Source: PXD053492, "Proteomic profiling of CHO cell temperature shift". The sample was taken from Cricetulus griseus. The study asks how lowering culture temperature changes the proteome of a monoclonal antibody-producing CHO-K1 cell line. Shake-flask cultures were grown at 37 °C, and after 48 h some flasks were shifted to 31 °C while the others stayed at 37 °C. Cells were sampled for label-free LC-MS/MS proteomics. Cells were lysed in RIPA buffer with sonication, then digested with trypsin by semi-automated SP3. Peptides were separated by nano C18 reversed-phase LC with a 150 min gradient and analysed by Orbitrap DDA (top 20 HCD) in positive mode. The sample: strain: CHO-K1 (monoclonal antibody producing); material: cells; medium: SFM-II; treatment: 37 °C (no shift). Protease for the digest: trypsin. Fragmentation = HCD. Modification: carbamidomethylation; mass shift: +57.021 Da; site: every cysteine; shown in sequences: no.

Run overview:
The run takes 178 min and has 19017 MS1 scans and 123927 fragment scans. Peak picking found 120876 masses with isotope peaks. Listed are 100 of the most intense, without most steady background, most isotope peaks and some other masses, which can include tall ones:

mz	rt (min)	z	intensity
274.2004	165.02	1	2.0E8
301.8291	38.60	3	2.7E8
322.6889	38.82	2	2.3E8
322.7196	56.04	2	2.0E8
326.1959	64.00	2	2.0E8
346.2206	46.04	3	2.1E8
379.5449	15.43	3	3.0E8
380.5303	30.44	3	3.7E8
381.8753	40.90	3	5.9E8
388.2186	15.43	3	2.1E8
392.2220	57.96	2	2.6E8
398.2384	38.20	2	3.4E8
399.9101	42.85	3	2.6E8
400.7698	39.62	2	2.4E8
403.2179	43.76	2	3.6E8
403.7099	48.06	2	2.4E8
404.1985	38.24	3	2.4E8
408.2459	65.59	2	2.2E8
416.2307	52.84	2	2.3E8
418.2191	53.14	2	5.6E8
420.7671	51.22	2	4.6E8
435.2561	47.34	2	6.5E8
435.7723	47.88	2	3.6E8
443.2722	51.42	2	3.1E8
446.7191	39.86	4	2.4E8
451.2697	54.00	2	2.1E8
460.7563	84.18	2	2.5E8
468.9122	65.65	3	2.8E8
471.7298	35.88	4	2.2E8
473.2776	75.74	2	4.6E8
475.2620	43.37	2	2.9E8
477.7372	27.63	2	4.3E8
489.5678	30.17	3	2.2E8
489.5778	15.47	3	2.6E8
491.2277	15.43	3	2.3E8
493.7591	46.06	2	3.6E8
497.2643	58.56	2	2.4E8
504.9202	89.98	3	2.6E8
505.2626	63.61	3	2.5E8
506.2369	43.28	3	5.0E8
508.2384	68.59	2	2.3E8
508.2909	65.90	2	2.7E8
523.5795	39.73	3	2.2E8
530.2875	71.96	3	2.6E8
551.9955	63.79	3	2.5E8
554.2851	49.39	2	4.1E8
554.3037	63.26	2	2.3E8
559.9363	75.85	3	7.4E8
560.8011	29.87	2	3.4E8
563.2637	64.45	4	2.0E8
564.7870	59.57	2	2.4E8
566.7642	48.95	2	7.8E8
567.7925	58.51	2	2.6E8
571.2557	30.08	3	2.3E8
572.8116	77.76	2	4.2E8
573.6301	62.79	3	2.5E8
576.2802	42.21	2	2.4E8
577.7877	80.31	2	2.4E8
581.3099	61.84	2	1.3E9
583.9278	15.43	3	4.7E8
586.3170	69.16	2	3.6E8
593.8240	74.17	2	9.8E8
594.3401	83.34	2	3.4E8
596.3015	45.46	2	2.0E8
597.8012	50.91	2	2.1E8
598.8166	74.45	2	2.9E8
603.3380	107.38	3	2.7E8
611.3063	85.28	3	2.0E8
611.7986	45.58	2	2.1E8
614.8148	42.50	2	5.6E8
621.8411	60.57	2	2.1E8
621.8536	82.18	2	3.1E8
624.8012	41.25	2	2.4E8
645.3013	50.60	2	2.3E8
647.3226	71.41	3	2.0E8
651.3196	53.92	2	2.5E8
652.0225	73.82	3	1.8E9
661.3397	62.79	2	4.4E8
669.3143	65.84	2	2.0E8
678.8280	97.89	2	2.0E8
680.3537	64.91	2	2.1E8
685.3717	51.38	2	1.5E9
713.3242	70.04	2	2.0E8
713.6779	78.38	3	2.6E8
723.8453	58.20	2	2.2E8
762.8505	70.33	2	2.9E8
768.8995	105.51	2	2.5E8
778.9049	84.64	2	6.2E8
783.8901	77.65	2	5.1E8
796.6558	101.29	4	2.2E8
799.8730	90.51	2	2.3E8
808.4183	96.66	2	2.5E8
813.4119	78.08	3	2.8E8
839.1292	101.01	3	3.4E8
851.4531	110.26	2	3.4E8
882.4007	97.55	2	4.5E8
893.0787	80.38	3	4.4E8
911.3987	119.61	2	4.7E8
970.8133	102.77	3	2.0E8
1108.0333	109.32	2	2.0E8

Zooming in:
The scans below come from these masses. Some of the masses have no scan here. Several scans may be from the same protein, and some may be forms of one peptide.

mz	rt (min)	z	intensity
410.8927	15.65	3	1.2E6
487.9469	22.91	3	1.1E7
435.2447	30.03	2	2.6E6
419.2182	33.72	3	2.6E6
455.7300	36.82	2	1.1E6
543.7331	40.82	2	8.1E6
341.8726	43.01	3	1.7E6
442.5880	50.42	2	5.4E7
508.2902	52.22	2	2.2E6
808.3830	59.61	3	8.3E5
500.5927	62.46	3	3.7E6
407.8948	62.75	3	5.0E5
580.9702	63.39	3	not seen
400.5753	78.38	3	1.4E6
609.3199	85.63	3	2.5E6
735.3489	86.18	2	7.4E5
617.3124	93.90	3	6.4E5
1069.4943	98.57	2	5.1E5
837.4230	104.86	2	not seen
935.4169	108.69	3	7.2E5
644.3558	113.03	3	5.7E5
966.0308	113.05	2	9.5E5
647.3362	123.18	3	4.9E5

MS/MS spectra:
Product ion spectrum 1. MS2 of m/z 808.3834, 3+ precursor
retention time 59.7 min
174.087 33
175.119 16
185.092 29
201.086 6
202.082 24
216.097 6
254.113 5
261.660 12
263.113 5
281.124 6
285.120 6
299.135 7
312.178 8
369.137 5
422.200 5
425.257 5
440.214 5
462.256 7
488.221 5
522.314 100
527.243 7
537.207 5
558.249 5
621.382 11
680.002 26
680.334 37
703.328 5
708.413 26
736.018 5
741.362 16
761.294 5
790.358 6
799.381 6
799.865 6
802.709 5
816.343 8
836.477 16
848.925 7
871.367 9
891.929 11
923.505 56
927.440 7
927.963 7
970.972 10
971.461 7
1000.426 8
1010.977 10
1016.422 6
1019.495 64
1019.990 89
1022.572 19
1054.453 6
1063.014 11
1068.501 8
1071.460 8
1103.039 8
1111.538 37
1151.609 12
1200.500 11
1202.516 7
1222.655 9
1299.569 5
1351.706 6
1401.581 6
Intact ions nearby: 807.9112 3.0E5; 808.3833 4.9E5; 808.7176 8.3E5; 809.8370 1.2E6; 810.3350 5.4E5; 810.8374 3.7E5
Proposed peptide: NSPSPSASSQEEAEVSQSVPLHR (99%)
Source protein: Disks large-associated protein 5 (Dlgap5, A0A9J7ET83)
Assignments:
522.31 → y4
1019.99 → y19++ iso1
1019.50 → y19++
923.51 → y8
1111.54 → y21++
174.09 → a2
185.09 → internal-SP
708.41 → y6
202.08 → b2
1022.57 → y9
741.36 → y21+++
175.12 → y1
836.48 → y7
1151.61 → y10
261.66 → y4++
1063.01 → y20++
621.38 → y5
891.93 → y16++
970.97 → y18++
1010.98 → y19-NH3++
1222.66 → y11
312.18 → y2
527.24 → internal-PSPSAS
462.26 → y8++
299.14 → b3
281.12 → b3-H2O
201.09 → internal-EA
1401.58 → b14
1351.71 → y12
216.10 → internal-SQ
1054.45 → b11-H2O
369.14 → b4-NH3
440.21 → internal-PSPSA
425.26 → y3
558.25 → internal-PSASSQ
802.71 → precursor-NH3+++

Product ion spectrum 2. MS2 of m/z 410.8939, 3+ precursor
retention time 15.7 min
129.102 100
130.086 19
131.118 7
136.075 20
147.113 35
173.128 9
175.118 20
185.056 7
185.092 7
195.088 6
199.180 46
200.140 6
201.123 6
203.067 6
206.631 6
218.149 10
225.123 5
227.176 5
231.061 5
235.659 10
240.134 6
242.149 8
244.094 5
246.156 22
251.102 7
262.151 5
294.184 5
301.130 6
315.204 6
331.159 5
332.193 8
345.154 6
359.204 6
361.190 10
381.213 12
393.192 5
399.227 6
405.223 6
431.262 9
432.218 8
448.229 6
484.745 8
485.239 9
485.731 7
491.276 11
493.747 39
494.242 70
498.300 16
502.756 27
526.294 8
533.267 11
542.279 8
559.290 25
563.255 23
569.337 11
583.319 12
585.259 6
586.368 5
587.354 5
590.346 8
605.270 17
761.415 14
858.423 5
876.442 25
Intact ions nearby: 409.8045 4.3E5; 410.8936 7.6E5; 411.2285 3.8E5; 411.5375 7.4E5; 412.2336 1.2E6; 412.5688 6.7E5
Proposed peptide: IIQDSDKVNAK (99%)
Source protein: Dedicator of cytokinesis protein 11 isoform X2 (Dock11, A0A9J7GLG5)
Assignments:
129.10 → y1-H2O
494.24 → y9-NH3++
199.18 → a2
493.75 → y9-H2O++
147.11 → y1
502.76 → y9++
559.29 → y10++
876.44 → y8
130.09 → y1-NH3
761.42 → y7
381.21 → y7++
218.15 → y2
431.26 → y4
242.15 → internal-IQ
332.19 → y3
185.06 → internal-DS-H2O
203.07 → internal-DS
201.12 → y2-NH3
405.22 → precursor-NH3+++
200.14 → y2-H2O
227.18 → b2
244.09 → internal-QD
331.16 → internal-SDK
858.42 → y8-H2O
Further peaks fit a co-eluting peptide: IREVAQTADAR [z=3] - y1 175.12, y2 246.16, y4 432.22, b4 498.30, y5 533.27, b5 569.34

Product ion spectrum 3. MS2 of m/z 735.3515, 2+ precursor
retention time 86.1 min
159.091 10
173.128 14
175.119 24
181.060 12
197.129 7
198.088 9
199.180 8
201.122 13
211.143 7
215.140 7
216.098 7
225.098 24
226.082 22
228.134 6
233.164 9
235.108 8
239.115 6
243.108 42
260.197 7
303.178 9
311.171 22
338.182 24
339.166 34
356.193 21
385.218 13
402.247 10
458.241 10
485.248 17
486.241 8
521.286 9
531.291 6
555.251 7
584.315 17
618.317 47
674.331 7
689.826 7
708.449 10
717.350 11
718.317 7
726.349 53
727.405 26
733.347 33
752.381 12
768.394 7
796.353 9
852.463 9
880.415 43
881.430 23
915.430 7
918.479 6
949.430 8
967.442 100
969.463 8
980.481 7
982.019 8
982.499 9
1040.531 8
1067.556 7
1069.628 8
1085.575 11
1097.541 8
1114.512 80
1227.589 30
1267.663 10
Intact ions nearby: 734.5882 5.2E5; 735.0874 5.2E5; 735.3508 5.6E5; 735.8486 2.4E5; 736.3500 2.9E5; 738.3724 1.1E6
Proposed peptide: QNLFSFDSEVQR (99%)
Source protein: Dedicator of cytokinesis protein 11 isoform X2 (Dock11, A0A9J7GLG5)
Assignments:
967.44 → y8
1114.51 → y9
726.35 → precursor-H2O++
618.32 → y5
880.42 → y7
243.11 → b2
339.17 → b3-NH3
733.35 → y6
1227.59 → y10
225.10 → b2-H2O
338.18 → b3-H2O
175.12 → y1
226.08 → b2-NH3
356.19 → b3
485.25 → b4-H2O
385.22 → y3-NH3
402.25 → y3
303.18 → y2
486.24 → b4-NH3
949.43 → y8-H2O
235.11 → internal-FS
228.13 → internal-NL
531.29 → y4

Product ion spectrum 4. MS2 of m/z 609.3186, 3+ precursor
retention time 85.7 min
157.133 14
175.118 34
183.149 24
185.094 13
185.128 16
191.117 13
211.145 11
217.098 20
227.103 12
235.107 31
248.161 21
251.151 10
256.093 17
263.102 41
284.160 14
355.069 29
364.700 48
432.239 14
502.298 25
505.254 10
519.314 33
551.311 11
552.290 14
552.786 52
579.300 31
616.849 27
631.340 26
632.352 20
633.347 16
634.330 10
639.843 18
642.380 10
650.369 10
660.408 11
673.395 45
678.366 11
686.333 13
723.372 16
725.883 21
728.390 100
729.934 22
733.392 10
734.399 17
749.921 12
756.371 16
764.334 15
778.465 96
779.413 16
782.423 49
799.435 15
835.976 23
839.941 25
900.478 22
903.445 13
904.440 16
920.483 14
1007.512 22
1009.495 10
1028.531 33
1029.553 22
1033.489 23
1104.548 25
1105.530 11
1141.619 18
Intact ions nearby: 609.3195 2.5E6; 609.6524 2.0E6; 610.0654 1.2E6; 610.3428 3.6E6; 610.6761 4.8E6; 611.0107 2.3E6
Proposed peptide: FDIATHLQTAPELVDR (99%)
Source protein: U3 small nucleolar RNA-associated protein 11 (Utp11, G3HE02)
Assignments:
728.39 → y6
782.42 → y14++
364.70 → y6++
263.10 → b2
175.12 → y1
1028.53 → y9
235.11 → a2
631.34 → y5
839.94 → y15++
502.30 → y4
900.48 → y8
725.88 → y13++
639.84 → y11++
1141.62 → y10
799.44 → y7
505.25 → b9-H2O++

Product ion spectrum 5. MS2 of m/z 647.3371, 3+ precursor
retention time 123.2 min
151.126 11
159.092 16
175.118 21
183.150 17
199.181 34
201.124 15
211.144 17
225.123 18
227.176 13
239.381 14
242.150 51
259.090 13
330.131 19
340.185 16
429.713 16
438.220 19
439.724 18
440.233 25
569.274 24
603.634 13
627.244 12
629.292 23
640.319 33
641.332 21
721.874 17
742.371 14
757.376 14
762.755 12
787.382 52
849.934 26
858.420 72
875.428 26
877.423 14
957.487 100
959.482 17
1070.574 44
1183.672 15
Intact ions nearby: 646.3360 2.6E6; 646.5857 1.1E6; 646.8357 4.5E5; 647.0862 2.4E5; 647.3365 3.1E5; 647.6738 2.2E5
Proposed peptide: IQWAEELIVAFAEHQR (99%)
Source protein: Citramalyl-CoA lyase, mitochondrial (Clybl, A0A8C2MKV0)
Assignments:
957.49 → y8
858.42 → y7
787.38 → y6
242.15 → b2
1070.57 → y9
199.18 → internal-LI-CO
640.32 → y5
849.93 → y14++
440.23 → y3
569.27 → y4
641.33 → precursor-H2O+++
175.12 → y1
330.13 → internal-AEE
225.12 → b2-NH3
429.71 → y7++
159.09 → immonium W
1183.67 → y10
259.09 → internal-EE
227.18 → internal-LI

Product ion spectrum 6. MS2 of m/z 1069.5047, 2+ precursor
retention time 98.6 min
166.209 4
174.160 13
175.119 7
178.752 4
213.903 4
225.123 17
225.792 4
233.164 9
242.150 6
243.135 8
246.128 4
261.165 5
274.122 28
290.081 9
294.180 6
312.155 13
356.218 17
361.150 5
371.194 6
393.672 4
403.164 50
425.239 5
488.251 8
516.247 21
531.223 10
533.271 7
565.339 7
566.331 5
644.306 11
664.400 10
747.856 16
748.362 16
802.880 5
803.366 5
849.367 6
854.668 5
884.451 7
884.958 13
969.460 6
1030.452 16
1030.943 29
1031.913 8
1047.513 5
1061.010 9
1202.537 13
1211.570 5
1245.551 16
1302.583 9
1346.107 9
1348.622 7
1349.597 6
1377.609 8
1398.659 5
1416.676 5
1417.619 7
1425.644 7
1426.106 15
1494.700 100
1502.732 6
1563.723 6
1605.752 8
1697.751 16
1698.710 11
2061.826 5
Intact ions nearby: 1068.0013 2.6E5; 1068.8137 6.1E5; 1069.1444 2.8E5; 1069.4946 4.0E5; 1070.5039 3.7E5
Proposed peptide: LCELQPGEQCCVVGTLFK (90%)
Source protein: DNA polymerase delta subunit 2 (Pold2, A0A9J7EZU6)
Assignments:
1494.70 → y13
403.16 → b3
274.12 → b2
516.25 → b4
225.12 → internal-EL-H2O
748.36 → y13++ iso1
747.86 → y13++
644.31 → b5
664.40 → y6
531.22 → internal-CELQ
290.08 → internal-CE
243.14 → internal-EL
488.25 → a4
242.15 → internal-LQ
371.19 → internal-ELQ
294.18 → y2
803.37 → y14-NH3++
802.88 → y14-H2O++
246.13 → a2

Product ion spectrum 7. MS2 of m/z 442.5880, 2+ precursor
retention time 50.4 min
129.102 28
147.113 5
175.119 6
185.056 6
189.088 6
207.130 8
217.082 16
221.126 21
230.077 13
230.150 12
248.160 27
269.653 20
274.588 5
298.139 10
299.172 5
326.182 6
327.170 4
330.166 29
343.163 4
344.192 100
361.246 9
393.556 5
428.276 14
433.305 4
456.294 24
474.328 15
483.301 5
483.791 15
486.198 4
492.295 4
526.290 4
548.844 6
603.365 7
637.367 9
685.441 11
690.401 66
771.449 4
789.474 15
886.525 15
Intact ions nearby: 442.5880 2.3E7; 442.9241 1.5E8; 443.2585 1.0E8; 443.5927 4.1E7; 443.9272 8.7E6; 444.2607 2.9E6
Proposed peptide: unknown

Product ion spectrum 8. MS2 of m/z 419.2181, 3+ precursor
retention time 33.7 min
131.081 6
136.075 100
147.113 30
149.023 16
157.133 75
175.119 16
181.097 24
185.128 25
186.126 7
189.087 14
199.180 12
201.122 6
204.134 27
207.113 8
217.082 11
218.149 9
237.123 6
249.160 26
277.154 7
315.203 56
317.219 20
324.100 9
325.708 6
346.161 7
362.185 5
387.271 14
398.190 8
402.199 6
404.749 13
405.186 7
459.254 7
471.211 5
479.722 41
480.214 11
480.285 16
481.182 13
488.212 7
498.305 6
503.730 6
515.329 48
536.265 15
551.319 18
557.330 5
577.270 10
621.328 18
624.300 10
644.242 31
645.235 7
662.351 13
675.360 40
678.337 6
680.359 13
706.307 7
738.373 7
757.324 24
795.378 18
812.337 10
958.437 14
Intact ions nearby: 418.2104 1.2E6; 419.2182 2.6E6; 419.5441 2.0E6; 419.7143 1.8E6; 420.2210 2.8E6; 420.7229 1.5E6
Proposed peptide: ALIYGNHGDPAK (99%)
Source protein: Enoyl-[acyl-carrier-protein] reductase, mitochondrial (Mecr, G3H1X7)
Assignments:
136.08 → immonium Y
157.13 → a2
315.20 → y3
479.72 → y9++
147.11 → y1
249.16 → internal-IY-CO
185.13 → b2
795.38 → y8
536.27 → y10++
958.44 → y9
218.15 → y2
398.19 → y8++
277.15 → internal-IY
201.12 → y2-NH3
471.21 → y9-NH3++
Further peaks fit a co-eluting peptide: M[Oxidation]KETAEAYLGK [z=3] - y2 204.13, y3 317.22, y5 551.32, y6 680.36, b6 706.31

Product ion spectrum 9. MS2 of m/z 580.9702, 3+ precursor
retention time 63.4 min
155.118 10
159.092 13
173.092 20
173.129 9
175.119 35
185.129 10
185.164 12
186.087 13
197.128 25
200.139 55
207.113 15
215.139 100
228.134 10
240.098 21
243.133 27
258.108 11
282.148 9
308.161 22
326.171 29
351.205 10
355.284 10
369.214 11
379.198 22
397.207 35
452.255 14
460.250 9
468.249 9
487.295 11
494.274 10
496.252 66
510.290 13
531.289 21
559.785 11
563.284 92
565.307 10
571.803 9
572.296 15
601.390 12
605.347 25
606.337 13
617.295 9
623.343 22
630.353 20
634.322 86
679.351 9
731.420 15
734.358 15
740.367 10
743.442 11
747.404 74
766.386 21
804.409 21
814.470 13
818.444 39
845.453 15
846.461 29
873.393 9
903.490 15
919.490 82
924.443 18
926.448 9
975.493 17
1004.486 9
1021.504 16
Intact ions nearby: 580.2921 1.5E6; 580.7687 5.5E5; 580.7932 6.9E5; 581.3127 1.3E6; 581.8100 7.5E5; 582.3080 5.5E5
Proposed peptide: AHTLLSPPSASNATFAR (90%)
Source protein: DNA polymerase delta subunit 2 (Pold2, A0A9J7EZU6)
Assignments:
175.12 → y1
605.35 → b6-H2O
623.34 → b6
766.39 → y7
924.44 → y9
1021.50 → y10
559.79 → y11++
565.31 → y5
494.27 → y4
679.35 → y6
1004.49 → y10-NH3
Further peaks fit a co-eluting peptide: EITALAPSTMK [z=2] - b2 243.13, y3 379.20, y5 563.28, y6 634.32, y7 747.40, y8 818.44, y9 919.49

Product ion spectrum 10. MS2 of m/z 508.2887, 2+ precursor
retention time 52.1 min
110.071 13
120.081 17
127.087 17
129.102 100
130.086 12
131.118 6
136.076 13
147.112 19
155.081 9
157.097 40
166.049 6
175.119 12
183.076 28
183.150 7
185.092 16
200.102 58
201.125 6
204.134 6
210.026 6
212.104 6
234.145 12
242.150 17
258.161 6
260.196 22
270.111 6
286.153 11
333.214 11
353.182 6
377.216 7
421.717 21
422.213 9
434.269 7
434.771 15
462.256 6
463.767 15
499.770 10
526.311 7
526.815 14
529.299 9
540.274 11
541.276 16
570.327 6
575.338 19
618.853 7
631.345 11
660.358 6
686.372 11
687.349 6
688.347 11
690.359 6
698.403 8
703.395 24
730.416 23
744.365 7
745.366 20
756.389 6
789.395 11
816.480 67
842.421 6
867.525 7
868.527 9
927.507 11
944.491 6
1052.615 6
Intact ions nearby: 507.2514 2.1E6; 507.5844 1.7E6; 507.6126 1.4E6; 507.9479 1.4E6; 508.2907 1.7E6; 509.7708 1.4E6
Proposed peptide: AQLQLEVSK (99%)
Source protein: Major vault protein (H671_3g9035, A0A061IB55)
Assignments:
129.10 → y1-H2O
816.48 → y7
200.10 → b2
183.08 → b2-NH3
703.40 → y6
147.11 → y1
575.34 → y5
463.77 → y8-H2O++
234.15 → y2
130.09 → y1-NH3
333.21 → y3
927.51 → y8-NH3
686.37 → y6-NH3
462.26 → y4
Further peaks fit a co-eluting peptide: DGPGFYTTR [z=2] - y1 175.12, y3 377.22, y4 540.27, y5 687.35, y6 744.37

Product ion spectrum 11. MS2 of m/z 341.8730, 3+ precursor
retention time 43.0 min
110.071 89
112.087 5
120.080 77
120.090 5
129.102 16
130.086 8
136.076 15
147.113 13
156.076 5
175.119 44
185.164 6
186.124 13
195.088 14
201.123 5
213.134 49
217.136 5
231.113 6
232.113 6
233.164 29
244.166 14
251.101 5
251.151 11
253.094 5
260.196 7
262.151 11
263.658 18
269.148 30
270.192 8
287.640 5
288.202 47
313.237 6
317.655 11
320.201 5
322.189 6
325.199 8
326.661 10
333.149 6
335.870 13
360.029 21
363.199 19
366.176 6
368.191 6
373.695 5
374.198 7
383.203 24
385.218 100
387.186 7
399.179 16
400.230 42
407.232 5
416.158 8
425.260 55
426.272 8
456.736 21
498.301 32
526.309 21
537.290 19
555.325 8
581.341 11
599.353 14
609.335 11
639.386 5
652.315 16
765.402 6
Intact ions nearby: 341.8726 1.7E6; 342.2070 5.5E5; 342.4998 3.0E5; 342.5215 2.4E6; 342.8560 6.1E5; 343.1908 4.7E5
Proposed peptide: RLDLTHLR (99%)
Source protein: Rho guanine nucleotide exchange factor 1 (A0A8C2LAQ4)
Assignments:
385.22 → b3
110.07 → immonium H
425.26 → y3
213.13 → y3++
288.20 → y2
175.12 → y1
498.30 → b4
526.31 → y4
263.66 → y4++
599.35 → b5
335.87 → precursor-H2O+++
251.15 → internal-HL
581.34 → b5-H2O
270.19 → b2
368.19 → b3-NH3
320.20 → y5++
112.09 → immonium R-NH3
639.39 → y5
Further peaks fit a co-eluting peptide: LFLDHPQR [z=3] - y3 400.23, y4 537.29, y5 652.32, y6 765.40

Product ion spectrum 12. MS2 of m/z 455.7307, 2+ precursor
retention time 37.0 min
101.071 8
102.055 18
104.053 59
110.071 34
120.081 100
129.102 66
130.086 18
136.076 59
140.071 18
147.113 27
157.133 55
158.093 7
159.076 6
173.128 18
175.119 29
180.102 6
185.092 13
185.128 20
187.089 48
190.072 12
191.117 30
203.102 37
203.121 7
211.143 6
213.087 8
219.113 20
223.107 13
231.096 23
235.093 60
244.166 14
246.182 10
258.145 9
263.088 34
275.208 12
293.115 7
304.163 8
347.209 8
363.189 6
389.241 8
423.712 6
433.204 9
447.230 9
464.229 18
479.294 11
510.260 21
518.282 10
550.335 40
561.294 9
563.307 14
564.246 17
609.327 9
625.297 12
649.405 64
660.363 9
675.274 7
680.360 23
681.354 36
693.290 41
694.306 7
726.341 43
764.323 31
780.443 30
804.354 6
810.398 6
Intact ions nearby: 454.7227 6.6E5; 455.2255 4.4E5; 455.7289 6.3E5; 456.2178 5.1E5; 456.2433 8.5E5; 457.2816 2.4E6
Proposed peptide: TEAVFSEK (90%)
Source protein: Enoyl-[acyl-carrier-protein] reductase, mitochondrial (Mecr, G3H1X7)
Assignments:
120.08 → immonium F
129.10 → y1-H2O
203.10 → a2
147.11 → y1
231.10 → b2
680.36 → y6
510.26 → y4
130.09 → y1-NH3
102.06 → immonium E
609.33 → y5
258.15 → y2-H2O
213.09 → b2-H2O
363.19 → y3
Further peaks fit a co-eluting peptide: FAEMEER [z=2] - y1 175.12, b2 219.11, y2 304.16, y3 433.20, y4 564.25, y5 693.29, y6 764.32

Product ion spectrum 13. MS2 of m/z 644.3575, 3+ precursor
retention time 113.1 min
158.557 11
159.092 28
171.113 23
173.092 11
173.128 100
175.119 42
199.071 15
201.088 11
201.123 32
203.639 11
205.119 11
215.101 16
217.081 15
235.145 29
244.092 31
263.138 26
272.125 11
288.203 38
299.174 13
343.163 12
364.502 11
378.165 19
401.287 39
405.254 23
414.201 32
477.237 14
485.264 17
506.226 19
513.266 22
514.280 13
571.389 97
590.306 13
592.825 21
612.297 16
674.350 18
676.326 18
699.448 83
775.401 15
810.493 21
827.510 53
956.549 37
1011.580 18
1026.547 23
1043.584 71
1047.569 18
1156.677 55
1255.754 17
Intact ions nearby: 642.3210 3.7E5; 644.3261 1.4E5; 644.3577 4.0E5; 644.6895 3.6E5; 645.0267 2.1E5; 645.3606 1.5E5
Proposed peptide: GIQDVYVLSEQQGLLLR (99%)
Source protein: Major vault protein (H671_3g9035, A0A061IB55)
Assignments:
173.13 → internal-LS-CO
571.39 → y5
699.45 → y6
1043.58 → y9
1156.68 → y10
827.51 → y7
175.12 → y1
401.29 → y3
288.20 → y2
956.55 → y8
201.12 → internal-LS
414.20 → b4
244.09 → internal-QD
235.15 → internal-VY-CO
263.14 → internal-VY
1026.55 → y9-NH3
171.11 → b2
513.27 → b5
810.49 → y7-NH3
506.23 → internal-QDVY
378.17 → internal-DVY
676.33 → b6
1255.75 → y11
215.10 → internal-DV
775.40 → b7
217.08 → internal-SE
199.07 → internal-SE-H2O
477.24 → internal-DVYV
299.17 → b3
343.16 → internal-QDV

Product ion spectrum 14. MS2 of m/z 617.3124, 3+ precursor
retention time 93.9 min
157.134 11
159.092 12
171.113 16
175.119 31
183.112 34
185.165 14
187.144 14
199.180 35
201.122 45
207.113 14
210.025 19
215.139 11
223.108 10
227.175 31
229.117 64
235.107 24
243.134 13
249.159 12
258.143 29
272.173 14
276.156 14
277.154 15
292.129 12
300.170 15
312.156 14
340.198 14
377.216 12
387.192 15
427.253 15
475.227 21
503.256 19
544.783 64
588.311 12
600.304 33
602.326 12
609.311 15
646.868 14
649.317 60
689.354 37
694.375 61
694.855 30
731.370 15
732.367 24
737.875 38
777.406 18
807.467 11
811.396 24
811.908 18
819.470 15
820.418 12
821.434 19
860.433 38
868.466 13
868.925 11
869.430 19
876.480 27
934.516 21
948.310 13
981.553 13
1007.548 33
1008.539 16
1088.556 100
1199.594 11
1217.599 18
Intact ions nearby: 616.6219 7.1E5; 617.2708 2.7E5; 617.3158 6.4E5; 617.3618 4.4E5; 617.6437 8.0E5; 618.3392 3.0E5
Proposed peptide: LDFSGIEPDVKPFEEK (99%)
Source protein: Dedicator of cytokinesis protein 11 isoform X2 (Dock11, A0A9J7GLG5)
Assignments:
1088.56 → y9
544.78 → y9++
229.12 → b2
649.32 → y5
201.12 → a2
737.88 → y13++
600.30 → y10-H2O++
258.14 → y2-H2O
876.48 → y7
811.40 → y14++
869.43 → y15++ iso1
1217.60 → y10
777.41 → y6
387.19 → y3-H2O
609.31 → y10++
276.16 → y2
312.16 → internal-PDV
292.13 → internal-FSG
868.93 → y15++
1199.59 → y10-H2O

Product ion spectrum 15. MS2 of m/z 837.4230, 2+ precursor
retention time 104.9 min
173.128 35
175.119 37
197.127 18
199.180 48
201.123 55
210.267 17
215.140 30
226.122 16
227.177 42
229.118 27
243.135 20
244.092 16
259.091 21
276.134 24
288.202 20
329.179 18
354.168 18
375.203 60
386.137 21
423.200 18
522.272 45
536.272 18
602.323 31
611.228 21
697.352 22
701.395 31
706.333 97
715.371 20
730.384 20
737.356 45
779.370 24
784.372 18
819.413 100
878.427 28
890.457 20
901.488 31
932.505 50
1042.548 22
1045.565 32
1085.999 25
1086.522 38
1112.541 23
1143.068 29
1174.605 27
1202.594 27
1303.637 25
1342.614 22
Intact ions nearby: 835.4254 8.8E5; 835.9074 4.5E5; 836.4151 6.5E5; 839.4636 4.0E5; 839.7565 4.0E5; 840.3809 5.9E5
Proposed peptide: no reliable match

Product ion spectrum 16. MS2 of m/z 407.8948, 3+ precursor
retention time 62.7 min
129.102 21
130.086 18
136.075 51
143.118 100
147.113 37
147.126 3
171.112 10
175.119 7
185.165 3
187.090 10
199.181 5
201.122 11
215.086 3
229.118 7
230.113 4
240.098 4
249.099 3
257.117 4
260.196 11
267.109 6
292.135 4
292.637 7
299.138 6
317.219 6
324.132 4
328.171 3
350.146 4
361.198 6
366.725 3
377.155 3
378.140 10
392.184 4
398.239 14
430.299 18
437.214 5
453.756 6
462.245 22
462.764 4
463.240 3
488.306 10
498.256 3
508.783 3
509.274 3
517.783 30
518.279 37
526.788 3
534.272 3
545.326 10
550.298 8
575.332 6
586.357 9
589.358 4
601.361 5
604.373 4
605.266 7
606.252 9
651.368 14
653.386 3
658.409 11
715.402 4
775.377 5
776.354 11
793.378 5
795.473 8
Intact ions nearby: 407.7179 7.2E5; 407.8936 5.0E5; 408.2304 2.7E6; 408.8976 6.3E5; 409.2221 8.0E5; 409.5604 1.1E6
Proposed peptide: LIHEGPLTWR (90%)
Source protein: Rho guanine nucleotide exchange factor 1 (A0A8C2LAQ4)
Assignments:
462.25 → y3
550.30 → b5
175.12 → y1
361.20 → y2
575.33 → y4
199.18 → a2
498.26 → y8++

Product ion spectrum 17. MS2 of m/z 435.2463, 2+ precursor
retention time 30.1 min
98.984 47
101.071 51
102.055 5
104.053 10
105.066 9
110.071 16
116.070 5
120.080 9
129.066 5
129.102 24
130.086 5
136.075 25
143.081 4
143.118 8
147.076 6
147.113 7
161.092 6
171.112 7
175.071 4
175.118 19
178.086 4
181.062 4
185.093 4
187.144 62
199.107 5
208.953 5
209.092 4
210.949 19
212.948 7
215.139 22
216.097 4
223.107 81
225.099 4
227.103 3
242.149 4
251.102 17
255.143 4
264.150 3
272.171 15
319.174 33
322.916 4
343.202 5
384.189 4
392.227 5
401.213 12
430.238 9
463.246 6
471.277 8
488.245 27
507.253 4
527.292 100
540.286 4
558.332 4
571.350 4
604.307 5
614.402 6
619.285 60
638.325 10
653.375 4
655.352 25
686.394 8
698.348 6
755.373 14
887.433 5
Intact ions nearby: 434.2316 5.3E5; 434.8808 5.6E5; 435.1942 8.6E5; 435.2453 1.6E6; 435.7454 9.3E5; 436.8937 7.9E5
Proposed peptide: TLQPSAPR (99%)
Source protein: Major vault protein (H671_3g9035, A0A061IB55)
Assignments:
187.14 → a2
101.07 → immonium Q
319.17 → y6-H2O++
655.35 → y6
215.14 → b2
175.12 → y1
272.17 → y2
638.33 → y6-NH3
430.24 → y4
343.20 → b3
255.14 → y2-NH3
384.19 → internal-QPSA
264.15 → y5++

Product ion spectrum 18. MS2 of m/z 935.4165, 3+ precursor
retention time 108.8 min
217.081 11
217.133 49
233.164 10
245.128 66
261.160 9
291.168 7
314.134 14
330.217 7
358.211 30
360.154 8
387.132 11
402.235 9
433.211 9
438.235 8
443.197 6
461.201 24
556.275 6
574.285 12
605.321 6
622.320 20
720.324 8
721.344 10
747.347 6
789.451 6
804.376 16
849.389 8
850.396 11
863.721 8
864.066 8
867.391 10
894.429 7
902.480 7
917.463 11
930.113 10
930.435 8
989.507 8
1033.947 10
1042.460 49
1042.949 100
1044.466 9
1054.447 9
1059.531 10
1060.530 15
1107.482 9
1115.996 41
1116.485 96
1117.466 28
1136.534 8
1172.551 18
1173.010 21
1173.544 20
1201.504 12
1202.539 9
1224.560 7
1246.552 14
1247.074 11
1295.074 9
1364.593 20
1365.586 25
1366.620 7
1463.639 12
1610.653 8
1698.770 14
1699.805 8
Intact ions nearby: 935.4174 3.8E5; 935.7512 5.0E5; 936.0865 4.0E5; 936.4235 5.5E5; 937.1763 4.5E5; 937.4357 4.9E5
Proposed peptide: TDPFIFPECPHVYFCGNTPSFGSK (99%)
Source protein: DNA polymerase delta subunit 2 (Pold2, A0A9J7EZU6)
Assignments:
1042.46 → y18++
1116.00 → y19++
358.21 → internal-PFI
1365.59 → y12 iso1
461.20 → b4
1364.59 → y12
622.32 → y6
314.13 → b3
1463.64 → y13
574.29 → b5
217.08 → b2
387.13 → internal-PEC
721.34 → b6
1033.95 → y18-NH3++
1054.45 → y10
1107.48 → b9
360.15 → internal-DPF
438.24 → y4
849.39 → y15++
894.43 → y9
291.17 → y3
443.20 → b4-H2O
556.28 → b5-H2O

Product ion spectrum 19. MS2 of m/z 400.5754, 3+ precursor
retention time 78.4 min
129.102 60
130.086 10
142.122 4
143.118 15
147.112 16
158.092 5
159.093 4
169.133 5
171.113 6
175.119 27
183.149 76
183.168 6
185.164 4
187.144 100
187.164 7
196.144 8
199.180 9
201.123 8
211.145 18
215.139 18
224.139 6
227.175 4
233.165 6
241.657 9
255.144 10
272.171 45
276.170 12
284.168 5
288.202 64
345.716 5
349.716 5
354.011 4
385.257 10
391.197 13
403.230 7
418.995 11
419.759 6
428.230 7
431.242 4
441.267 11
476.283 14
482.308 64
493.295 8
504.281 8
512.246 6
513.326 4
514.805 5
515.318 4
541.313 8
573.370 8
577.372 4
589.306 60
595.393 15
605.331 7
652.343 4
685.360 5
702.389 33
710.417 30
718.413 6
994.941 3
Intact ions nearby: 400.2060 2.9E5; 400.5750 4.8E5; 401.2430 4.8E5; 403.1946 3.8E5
Proposed peptide: TIFKDLPLPR (99%)
Source protein: Enoyl-[acyl-carrier-protein] reductase, mitochondrial (Mecr, G3H1X7)
Assignments:
187.14 → a2
482.31 → y4
272.17 → y2
710.42 → y6
175.12 → y1
215.14 → b2
595.39 → y5
391.20 → internal-FKD
385.26 → y3
255.14 → y2-NH3
241.66 → y4++
493.30 → y8++
504.28 → internal-IFKD
605.33 → b5
718.41 → b6
419.76 → y7++
158.09 → y1-NH3

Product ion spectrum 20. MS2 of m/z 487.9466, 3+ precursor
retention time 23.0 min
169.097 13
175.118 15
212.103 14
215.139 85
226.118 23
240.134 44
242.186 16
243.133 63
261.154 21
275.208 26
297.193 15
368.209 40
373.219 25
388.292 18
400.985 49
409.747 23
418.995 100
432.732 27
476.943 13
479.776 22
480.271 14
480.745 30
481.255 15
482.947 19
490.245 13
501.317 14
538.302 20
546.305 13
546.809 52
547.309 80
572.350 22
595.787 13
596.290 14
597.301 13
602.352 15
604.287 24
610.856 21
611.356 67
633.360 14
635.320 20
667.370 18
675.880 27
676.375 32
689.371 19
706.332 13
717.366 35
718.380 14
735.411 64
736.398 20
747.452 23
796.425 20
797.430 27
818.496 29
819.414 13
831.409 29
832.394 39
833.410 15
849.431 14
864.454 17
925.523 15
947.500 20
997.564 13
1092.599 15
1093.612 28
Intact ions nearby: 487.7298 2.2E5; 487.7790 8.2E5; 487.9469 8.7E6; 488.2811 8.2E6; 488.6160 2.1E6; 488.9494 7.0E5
Proposed peptide: TLRGESARLLW[Trp->Kynurenin]R (20%); alternatively LEKPAKYEDIKK (10%)
Source protein: Beta-enolase (Eno3, A0A9J7GF98), if the peptide is right
Assignments for the leading candidate:
215.14 → b2
818.50 → y6
747.45 → y5
409.75 → y6++
175.12 → y1
546.31 → y9++

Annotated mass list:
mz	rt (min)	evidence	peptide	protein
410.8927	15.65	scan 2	IIQDSDKVNAK	Dock11
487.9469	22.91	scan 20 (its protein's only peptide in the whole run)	TLRGESARLLW[Trp->Kynurenin]R (only a guess)	Eno3, if the peptide is right (rests on one peptide)
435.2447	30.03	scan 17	TLQPSAPR	Major vault protein (A0A061IB55)
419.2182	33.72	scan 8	ALIYGNHGDPAK	Mecr
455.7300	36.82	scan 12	TEAVFSEK	Mecr
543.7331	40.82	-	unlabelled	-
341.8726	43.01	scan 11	RLDLTHLR	Rho guanine nucleotide exchange factor 1 (A0A8C2LAQ4)
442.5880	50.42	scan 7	unlabelled	-
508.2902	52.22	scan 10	AQLQLEVSK	Major vault protein (A0A061IB55)
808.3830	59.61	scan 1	NSPSPSASSQEEAEVSQSVPLHR	Dlgap5
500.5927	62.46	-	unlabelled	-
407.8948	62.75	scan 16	LIHEGPLTWR	Rho guanine nucleotide exchange factor 1 (A0A8C2LAQ4)
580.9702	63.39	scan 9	AHTLLSPPSASNATFAR	Pold2
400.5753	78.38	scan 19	TIFKDLPLPR	Mecr
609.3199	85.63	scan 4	FDIATHLQTAPELVDR	Utp11
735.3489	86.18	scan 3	QNLFSFDSEVQR	Dock11
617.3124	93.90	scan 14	LDFSGIEPDVKPFEEK	Dock11
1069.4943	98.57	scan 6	LCELQPGEQCCVVGTLFK	Pold2
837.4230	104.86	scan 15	unlabelled	-
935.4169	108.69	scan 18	TDPFIFPECPHVYFCGNTPSFGSK	Pold2
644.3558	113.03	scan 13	GIQDVYVLSEQQGLLLR	Major vault protein (A0A061IB55)
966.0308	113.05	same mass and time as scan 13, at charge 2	GIQDVYVLSEQQGLLLR	Major vault protein (A0A061IB55)
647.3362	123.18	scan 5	IQWAEELIVAFAEHQR	Clybl

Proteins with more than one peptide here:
- Scans 2, 3 and 14: 3 peptides of Dedicator of cytokinesis protein 11 isoform X2 (Dock11, A0A9J7GLG5). These scans cover residues 335-362 and 1821-1831 of its 2080 residues.
- Scans 6, 9 and 18: 3 peptides of DNA polymerase delta subunit 2 (Pold2, A0A9J7EZU6). These scans cover residues 29-45, 101-118 and 409-432 of its 488 residues.
- Scans 8, 12 and 19: 3 peptides of Enoyl-[acyl-carrier-protein] reductase, mitochondrial (Mecr, G3H1X7). These scans cover residues 45-56, 140-147 and 249-258 of its 373 residues.
- Scans 10, 13 and 17: 3 peptides of Major vault protein (H671_3g9035, A0A061IB55). These scans cover residues 335-351, 461-468 and 791-799 of its 877 residues.
- Scans 11 and 16: 2 peptides of Rho guanine nucleotide exchange factor 1 (A0A8C2LAQ4). These scans cover residues 668-675 and 695-704 of its 1012 residues.